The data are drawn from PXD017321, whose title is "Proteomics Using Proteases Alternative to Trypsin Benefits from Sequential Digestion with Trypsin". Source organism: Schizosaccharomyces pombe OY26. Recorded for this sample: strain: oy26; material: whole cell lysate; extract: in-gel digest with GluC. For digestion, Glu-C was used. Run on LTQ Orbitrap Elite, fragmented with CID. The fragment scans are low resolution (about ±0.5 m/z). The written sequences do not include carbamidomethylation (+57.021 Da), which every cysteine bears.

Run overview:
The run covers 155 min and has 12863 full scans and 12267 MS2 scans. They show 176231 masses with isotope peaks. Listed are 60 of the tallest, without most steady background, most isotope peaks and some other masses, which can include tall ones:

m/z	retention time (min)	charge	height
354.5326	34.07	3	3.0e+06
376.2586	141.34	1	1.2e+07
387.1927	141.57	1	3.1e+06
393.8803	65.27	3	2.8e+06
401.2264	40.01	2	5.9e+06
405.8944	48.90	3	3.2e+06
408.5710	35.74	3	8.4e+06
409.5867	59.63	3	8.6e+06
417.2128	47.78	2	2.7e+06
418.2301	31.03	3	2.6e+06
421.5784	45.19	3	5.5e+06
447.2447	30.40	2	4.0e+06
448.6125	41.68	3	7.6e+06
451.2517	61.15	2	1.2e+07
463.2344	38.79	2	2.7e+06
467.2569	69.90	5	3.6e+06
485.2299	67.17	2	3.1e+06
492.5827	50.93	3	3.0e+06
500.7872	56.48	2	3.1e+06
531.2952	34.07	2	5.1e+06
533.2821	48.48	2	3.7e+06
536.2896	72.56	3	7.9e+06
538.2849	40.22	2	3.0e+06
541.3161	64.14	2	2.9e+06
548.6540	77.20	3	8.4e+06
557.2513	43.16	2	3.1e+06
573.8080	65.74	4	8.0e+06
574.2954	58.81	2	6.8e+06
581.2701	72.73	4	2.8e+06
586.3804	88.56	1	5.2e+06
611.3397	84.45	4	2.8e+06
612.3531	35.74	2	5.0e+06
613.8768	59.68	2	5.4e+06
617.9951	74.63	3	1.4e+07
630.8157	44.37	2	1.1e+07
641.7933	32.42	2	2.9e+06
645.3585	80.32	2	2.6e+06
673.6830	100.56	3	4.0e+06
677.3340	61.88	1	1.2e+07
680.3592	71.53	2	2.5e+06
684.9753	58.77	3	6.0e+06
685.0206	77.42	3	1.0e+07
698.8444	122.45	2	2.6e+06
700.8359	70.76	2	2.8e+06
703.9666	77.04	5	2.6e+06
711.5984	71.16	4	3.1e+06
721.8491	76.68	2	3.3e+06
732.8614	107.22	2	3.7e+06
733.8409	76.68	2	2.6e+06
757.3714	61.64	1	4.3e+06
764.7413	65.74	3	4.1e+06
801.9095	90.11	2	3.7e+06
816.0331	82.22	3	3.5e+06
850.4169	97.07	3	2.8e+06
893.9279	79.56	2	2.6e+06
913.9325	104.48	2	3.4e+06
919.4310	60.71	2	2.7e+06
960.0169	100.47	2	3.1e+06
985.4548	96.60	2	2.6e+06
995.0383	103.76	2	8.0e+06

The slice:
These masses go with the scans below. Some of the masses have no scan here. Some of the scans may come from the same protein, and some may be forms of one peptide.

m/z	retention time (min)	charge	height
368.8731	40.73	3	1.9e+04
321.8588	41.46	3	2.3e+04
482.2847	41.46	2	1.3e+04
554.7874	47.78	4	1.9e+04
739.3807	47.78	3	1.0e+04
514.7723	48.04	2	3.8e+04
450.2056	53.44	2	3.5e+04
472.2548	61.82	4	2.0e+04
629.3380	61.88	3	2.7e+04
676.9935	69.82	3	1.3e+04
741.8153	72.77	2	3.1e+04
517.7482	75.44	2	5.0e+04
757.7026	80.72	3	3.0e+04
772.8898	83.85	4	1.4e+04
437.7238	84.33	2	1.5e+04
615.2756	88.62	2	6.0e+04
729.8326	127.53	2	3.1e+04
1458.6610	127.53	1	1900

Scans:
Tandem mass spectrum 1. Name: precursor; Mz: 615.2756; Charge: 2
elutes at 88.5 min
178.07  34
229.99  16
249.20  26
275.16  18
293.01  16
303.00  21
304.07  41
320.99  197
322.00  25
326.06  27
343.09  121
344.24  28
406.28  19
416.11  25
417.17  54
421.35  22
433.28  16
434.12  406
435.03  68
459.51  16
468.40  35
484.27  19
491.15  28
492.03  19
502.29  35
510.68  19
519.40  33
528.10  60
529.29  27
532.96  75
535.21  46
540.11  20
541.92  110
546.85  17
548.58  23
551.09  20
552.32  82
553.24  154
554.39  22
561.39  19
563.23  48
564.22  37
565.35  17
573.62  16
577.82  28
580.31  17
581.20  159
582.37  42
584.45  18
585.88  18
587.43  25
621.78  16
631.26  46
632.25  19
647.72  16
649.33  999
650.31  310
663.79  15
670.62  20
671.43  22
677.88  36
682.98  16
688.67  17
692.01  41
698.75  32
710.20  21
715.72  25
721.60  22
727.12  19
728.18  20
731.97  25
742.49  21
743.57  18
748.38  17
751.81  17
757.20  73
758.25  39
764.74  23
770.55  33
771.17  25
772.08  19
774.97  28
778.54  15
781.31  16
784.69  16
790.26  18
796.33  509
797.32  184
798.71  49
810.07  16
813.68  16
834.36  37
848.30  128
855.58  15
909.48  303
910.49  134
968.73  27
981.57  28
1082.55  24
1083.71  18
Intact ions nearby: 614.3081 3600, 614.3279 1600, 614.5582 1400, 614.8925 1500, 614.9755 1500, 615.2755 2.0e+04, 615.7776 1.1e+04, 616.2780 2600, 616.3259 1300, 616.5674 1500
Possible peptides:
* CCLFPRFTE, near certain, 99%
Peak assignments:
  249.20 y_2
  303.00 b_2-18
  320.99 b_2
  416.11 b_3-18
  434.12 b_3
  435.03 b_3 iso1
  541.92 b_8(2+)
  552.32 y_4
  553.24 a_4
  563.23 b_4-18
  581.20 b_4
  582.37 b_4 iso1
  631.26 y_5-18
  649.33 y_5
  650.31 y_5 iso1
  796.33 y_6
  797.32 y_6 iso1
  834.36 b_6
  909.48 y_7
  910.49 y_7 iso1
  981.57 b_7
  1082.55 b_8
  1083.71 b_8 iso1

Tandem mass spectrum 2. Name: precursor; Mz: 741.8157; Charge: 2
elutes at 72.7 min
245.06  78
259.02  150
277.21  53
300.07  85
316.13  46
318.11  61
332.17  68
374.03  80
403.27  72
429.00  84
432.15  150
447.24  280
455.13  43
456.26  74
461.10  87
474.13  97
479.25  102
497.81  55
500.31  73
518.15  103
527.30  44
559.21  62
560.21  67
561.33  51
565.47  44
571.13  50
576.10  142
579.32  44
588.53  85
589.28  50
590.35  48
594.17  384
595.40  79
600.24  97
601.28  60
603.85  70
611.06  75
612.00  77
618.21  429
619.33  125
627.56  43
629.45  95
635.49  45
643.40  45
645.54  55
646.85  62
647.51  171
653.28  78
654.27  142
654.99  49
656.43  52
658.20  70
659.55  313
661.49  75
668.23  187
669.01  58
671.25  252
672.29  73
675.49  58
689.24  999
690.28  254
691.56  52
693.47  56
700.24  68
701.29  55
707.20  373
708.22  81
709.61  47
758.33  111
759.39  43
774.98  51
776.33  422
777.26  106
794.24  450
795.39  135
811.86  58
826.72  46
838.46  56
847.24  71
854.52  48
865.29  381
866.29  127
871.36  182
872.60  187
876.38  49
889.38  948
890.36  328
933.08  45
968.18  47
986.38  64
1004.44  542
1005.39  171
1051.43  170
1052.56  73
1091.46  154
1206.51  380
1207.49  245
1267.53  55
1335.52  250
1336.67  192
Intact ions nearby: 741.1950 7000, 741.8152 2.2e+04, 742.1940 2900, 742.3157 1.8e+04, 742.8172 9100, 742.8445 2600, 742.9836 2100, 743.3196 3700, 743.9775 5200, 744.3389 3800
Possible peptides:
* SKTDWASLDSDEE, near certain, 99%
Peak assignments:
  259.02 y_2-18
  277.21 y_2
  300.07 b_3-17
  374.03 y_3-18
  432.15 b_4
  461.10 y_4-18
  479.25 y_4
  576.10 y_5-18
  594.17 y_5
  600.24 b_5-18
  618.21 b_5
  619.33 b_5 iso1
  668.23 b_12(2+)
  671.25 b_6-18
  689.24 b_6
  690.28 b_6 iso1
  707.20 y_6
  708.22 y_6 iso1
  758.33 b_7-18
  776.33 b_7
  777.26 b_7 iso1
  794.24 y_7
  795.39 y_7 iso1
  847.24 y_8-18
  865.29 y_8
  866.29 y_8 iso1
  871.36 b_8-18
  889.38 b_8
  890.36 b_8 iso1
  986.38 b_9-18
  1004.44 b_9
  1005.39 b_9 iso1
  1051.43 y_9
  1052.56 y_9 iso1
  1091.46 b_10
  1206.51 b_11
  1207.49 b_11 iso1
  1267.53 y_11
  1335.52 b_12
  1336.67 b_12 iso1

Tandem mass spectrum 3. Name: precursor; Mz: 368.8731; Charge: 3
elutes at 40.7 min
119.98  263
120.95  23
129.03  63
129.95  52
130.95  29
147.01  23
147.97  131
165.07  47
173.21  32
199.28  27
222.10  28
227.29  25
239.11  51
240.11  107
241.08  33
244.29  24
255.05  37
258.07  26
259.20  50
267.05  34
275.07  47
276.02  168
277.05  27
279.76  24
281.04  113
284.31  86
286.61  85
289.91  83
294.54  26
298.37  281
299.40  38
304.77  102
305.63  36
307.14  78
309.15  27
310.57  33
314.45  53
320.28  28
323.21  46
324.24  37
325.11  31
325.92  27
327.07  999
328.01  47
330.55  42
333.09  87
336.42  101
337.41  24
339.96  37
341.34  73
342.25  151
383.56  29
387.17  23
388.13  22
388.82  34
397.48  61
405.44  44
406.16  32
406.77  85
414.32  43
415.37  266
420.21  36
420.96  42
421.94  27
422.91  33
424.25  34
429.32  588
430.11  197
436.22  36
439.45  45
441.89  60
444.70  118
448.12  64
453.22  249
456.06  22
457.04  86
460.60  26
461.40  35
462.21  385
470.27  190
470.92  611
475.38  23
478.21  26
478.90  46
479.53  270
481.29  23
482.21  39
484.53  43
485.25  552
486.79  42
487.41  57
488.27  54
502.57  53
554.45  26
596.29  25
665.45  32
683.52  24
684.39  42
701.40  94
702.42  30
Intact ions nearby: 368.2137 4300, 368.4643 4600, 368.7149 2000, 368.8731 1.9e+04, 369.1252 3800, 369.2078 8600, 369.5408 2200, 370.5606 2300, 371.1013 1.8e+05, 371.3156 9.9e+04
Possible peptides:
* FQKPSKIQE, likely, 80%
* QKASSKAGAKE, long shot, 10%
More than one peptide fits the precursor and some of the fragments.
Peak assignments for the first candidate:
  119.98 imm F
  147.97 y_1
  276.02 y_2 or b_2
  342.25 y_6-18(2+)
  415.37 y_7(2+) or b_7(2+)
  470.27 b_8-18(2+) or y_8-18(2+)
  479.53 y_8(2+) or b_8(2+)
  701.40 y_6
  702.42 y_6 iso1

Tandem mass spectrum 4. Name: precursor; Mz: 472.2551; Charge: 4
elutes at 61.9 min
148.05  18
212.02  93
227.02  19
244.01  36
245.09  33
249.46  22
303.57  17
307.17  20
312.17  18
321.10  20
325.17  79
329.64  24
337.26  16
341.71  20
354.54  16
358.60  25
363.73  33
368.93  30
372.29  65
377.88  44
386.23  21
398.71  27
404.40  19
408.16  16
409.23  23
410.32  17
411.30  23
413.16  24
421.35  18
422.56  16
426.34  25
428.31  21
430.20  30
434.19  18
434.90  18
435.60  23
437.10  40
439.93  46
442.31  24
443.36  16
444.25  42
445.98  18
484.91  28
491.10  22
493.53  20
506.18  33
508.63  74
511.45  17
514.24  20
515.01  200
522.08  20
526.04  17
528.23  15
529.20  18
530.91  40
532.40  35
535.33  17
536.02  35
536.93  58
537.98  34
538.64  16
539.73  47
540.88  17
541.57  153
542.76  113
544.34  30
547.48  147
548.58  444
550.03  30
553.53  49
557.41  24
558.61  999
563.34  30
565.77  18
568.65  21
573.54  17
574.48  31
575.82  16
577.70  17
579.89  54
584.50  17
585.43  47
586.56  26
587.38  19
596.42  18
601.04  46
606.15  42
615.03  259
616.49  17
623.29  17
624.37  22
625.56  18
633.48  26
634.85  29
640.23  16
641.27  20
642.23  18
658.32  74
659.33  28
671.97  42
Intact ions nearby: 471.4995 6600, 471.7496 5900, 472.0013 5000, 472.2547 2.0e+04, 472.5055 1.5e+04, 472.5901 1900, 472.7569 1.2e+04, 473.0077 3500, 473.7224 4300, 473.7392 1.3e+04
Possible peptides:
* DQKATNLSDRLGPKITE, near certain, 99%
Peak assignments:
  244.01 b_2
  515.01 y_9(2+)
  544.34 b_5
  548.58 y_15(3+)
  558.61 y_10(2+)
  615.03 y_11(2+)
  658.32 b_6
  659.33 b_6 iso1

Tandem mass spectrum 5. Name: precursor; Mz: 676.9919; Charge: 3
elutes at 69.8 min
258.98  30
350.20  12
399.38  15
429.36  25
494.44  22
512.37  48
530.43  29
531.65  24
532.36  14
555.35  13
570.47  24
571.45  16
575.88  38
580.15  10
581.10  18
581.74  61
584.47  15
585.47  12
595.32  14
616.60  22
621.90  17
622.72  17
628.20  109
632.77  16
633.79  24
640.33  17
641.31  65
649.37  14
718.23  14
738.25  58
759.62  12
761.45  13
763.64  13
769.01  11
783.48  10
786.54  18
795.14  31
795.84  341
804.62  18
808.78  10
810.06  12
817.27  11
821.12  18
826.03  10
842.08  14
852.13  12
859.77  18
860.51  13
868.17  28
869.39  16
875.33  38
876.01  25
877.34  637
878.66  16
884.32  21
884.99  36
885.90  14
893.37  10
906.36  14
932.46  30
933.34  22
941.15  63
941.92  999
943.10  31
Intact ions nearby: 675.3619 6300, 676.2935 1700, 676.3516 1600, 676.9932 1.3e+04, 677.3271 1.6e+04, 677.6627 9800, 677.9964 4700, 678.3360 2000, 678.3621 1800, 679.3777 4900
Possible peptides:
* YFQRPITRVPTDDYEE, near certain, 99%
Peak assignments:
  628.20 b_15(3+)
  795.84 y_13(2+) or b_13(2+)
  877.34 b_14(2+)
  932.46 b_15-18(2+)
  941.92 b_15(2+)

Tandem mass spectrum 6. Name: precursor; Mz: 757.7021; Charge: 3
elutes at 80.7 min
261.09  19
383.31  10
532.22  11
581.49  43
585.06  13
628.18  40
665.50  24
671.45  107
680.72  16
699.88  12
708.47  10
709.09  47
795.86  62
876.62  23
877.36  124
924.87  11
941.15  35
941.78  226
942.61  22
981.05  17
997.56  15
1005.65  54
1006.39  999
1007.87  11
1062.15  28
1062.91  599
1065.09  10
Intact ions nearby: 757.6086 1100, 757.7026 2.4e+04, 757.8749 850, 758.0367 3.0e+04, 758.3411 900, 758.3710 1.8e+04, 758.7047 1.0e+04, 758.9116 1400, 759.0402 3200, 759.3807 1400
Relative to scan 5, the neutral mass is about 242.13 Da heavier. Recurring here: that scan's b_14(2+), b_15(2+) and b_15(3+).
Possible peptides:
* YFQRPITRVPTDDYEELE, near certain, 99%
Peak assignments:
  581.49 b_9(2+)
  628.18 b_15(3+)
  671.45 b_11-18(2+)
  795.86 b_13(2+)
  877.36 b_14(2+)
  941.78 b_15(2+)
  1006.39 b_16(2+)
  1062.91 b_17(2+)

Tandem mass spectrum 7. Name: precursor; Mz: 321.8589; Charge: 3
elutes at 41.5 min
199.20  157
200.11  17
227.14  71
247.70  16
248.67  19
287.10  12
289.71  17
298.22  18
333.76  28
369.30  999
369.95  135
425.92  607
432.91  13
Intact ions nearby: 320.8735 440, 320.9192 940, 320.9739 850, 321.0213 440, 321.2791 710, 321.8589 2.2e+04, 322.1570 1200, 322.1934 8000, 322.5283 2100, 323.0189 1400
Possible peptides:
* LLAAYKRE, near certain, 99%
Peak assignments:
  199.20 a_2 or y_4(3+)
  227.14 b_2
  333.76 y_5(2+)
  369.30 b_4 or y_6(2+)
  425.92 y_7(2+)

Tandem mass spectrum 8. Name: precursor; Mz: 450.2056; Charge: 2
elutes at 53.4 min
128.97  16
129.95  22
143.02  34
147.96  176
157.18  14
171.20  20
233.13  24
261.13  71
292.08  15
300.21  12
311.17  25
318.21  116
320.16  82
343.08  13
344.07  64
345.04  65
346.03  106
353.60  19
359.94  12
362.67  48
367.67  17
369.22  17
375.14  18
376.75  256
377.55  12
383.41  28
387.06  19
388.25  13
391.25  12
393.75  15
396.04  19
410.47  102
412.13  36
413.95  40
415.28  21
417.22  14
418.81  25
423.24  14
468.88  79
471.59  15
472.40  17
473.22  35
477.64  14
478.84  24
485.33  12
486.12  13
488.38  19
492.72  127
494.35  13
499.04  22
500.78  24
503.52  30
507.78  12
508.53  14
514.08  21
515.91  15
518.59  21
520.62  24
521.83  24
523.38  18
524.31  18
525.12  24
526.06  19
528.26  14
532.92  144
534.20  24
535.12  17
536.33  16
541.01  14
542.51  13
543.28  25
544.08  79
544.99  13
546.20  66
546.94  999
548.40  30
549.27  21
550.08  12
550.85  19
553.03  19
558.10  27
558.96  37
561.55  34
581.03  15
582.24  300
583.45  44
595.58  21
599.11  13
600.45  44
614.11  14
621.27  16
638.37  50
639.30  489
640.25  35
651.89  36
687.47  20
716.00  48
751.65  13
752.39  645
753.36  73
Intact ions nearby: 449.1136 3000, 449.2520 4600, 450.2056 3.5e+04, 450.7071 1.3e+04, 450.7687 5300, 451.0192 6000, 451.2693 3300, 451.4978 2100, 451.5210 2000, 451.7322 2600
Possible peptides:
* HGGCGLGLE, very likely, 95%
Peak assignments:
  147.96 y_1
  261.13 y_2
  318.21 y_3
  320.16 b_7(2+)
  376.75 b_8(2+)
  412.13 b_4
  582.24 b_6
  639.30 b_7
  640.25 b_7 iso1
  752.39 b_8
  753.36 b_8 iso1

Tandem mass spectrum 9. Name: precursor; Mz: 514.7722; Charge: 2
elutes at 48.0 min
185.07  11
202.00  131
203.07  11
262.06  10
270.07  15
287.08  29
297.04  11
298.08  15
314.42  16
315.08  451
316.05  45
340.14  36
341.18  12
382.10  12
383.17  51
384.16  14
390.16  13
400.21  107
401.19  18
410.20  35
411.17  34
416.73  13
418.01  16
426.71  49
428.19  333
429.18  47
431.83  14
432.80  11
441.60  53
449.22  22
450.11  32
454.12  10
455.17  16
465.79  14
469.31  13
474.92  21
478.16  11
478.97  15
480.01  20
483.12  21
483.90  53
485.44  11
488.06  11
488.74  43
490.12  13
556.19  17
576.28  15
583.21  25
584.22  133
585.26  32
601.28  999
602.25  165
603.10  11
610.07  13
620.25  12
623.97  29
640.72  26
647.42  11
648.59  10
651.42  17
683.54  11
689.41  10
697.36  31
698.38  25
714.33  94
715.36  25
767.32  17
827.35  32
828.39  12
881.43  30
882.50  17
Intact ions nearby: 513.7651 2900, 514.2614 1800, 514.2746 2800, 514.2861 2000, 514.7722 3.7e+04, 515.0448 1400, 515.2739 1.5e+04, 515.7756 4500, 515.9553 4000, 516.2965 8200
Possible peptides:
* SNLIPNKNE, near certain, 99%
Peak assignments:
  202.00 b_2
  287.08 a_3
  315.08 b_3
  400.21 a_4
  410.20 b_4-18
  428.19 b_4
  429.18 b_4 iso1
  583.21 y_5-18
  584.22 y_5-17
  585.26 y_5-17 iso1
  601.28 y_5
  602.25 y_5 iso1
  697.36 y_6-17
  714.33 y_6
  715.36 y_6 iso1
  827.35 y_7
  828.39 y_7 iso1
  881.43 b_8
  882.50 b_8 iso1

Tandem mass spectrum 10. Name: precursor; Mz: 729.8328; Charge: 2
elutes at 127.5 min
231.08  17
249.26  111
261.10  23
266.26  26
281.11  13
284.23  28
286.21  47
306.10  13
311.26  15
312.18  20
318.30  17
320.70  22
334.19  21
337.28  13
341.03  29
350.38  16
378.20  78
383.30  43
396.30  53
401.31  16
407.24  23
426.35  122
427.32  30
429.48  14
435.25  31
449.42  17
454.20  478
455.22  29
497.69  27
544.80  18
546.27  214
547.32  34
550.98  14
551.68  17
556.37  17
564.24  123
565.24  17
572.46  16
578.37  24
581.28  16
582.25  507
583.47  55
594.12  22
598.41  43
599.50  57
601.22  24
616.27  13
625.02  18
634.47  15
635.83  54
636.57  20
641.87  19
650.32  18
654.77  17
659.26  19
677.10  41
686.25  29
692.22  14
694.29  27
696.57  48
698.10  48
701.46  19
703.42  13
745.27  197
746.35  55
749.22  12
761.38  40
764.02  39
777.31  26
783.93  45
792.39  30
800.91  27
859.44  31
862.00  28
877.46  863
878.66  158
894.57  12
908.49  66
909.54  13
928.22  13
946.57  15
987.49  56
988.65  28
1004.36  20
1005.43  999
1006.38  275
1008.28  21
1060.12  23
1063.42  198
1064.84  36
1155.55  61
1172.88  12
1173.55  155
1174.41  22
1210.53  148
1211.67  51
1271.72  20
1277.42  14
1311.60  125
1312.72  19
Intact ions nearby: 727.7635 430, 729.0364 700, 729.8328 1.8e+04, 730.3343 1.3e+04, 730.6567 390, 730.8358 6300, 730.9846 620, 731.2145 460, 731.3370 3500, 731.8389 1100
Possible peptides:
* GIDPAPYYWFTE, near certain, 99%
Peak assignments:
  249.26 y_2
  286.21 b_3
  378.20 y_3-18
  383.30 b_4
  396.30 y_3
  426.35 a_5
  454.20 b_5
  455.22 b_5 iso1
  564.24 y_4-18
  565.24 y_4-18 iso1
  582.25 y_4
  745.27 y_5
  746.35 y_5 iso1
  859.44 b_8-18
  877.46 b_8
  878.66 b_8 iso1
  908.49 y_6
  909.54 y_6 iso1
  987.49 y_7-18
  988.65 y_7-18 iso1
  1005.43 y_7
  1006.38 y_7 iso1
  1063.42 b_9
  1155.55 y_9-18
  1173.55 y_9
  1174.41 y_9 iso1
  1210.53 b_10
  1211.67 b_10 iso1
  1311.60 b_11
  1312.72 b_11 iso1

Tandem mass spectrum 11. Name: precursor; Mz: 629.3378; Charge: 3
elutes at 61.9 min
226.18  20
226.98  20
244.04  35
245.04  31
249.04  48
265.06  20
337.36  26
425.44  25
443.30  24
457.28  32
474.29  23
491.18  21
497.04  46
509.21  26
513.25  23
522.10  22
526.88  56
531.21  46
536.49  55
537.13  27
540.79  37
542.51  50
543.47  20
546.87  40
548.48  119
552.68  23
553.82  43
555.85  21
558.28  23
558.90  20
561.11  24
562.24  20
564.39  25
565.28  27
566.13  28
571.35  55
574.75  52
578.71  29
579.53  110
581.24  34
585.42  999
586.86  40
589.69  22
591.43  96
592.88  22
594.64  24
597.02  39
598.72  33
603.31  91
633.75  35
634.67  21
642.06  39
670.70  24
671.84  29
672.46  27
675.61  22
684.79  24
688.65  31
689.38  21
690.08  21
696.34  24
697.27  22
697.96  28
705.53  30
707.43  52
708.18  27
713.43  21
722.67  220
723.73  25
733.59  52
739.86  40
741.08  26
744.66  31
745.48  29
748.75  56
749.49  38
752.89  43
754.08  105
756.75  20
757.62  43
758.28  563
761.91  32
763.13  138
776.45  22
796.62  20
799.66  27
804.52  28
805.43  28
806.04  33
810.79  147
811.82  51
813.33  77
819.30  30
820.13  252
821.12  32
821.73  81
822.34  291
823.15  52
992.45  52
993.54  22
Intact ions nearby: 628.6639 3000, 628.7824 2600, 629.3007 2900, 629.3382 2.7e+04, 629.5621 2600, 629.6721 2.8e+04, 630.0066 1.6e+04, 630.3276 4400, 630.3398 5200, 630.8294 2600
Possible peptides:
* DQKATNLSDRLGPKITE, near certain, 99%
Peak assignments:
  244.04 b_2
  249.04 y_2
  443.30 b_4
  548.48 y_15(3+)
  585.42 y_16-18(3+) or y_16-17(3+)
  591.43 y_16(3+)
  722.67 y_13(2+)
  754.08 b_14-18(2+)
  758.28 y_14(2+)
  763.13 b_14(2+)
  810.79 b_15-18(2+) or b_15-17(2+)
  822.34 y_15(2+)

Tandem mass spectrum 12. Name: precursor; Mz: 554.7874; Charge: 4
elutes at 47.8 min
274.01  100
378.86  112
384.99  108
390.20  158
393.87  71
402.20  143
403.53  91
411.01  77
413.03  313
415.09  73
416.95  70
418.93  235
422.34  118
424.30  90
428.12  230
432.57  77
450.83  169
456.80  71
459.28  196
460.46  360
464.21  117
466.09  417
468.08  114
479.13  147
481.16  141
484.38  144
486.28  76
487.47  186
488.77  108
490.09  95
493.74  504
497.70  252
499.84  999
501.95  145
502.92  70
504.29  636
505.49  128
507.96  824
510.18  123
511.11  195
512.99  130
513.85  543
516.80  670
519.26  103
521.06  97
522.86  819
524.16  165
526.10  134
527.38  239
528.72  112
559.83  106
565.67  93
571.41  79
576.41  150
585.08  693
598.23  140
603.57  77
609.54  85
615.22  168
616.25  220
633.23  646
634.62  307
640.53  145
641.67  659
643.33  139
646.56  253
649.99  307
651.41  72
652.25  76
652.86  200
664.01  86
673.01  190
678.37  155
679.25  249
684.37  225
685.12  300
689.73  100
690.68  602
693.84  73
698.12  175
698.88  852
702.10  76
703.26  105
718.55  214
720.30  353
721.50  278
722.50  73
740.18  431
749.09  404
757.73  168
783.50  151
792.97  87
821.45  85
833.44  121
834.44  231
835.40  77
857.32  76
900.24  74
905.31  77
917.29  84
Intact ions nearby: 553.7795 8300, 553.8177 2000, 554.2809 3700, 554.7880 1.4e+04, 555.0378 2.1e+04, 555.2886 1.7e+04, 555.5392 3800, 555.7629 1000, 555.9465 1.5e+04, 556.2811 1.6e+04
Possible peptides:
* VQRISDKVNQLNTSENKNE, near certain, 99%
Peak assignments:
  390.20 y_3
  466.09 b_12(3+)
  486.28 y_4-18
  499.84 b_13(3+)
  504.29 y_4
  521.06 b_9(2+)
  585.08 b_10(2+)
  633.23 y_5
  641.67 b_11(2+)
  690.68 b_18(3+)
  698.88 b_12(2+)
  720.30 y_6
  749.09 b_13(2+)
  821.45 y_7
  917.29 y_16(2+) or y_8-18

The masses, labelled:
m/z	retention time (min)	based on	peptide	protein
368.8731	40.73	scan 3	FQKPSKIQE (uncertain)	dbp5, if the peptide is right
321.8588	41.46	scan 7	LLAAYKRE	nrs1
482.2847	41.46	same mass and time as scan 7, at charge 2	LLAAYKRE	nrs1
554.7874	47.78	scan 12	VQRISDKVNQLNTSENKNE	dbp5
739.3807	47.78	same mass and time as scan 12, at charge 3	VQRISDKVNQLNTSENKNE	dbp5
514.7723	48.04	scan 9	SNLIPNKNE	dbp5
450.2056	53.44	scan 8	HGGCGLGLE	nrs1
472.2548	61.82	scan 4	DQKATNLSDRLGPKITE	dbp5
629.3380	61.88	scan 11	DQKATNLSDRLGPKITE	dbp5
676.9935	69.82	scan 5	YFQRPITRVPTDDYEE	dbp5
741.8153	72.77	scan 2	SKTDWASLDSDEE	dbp5
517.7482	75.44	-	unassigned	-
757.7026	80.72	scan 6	YFQRPITRVPTDDYEELE	dbp5
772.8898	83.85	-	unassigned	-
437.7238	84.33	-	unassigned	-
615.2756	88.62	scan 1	CCLFPRFTE	nrs1
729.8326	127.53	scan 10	GIDPAPYYWFTE	nrs1
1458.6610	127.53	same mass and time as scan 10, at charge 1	GIDPAPYYWFTE	nrs1

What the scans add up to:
- Scans 1, 7, 8 and 10: 4 peptides of Probable asparagine--tRNA ligase, cytoplasmic (nrs1, O94567). These scans cover residues 505-524, 533-541 and 556-564 of its 568 residues.
- Scans 2, 4, 5, 6, 9, 11 and 12: 6 peptides of ATP-dependent RNA helicase dbp5 (dbp5, Q09747). These scans cover residues 9-57, 86-94 and 477-494 of its 503 residues. Scan 3 may belong here too.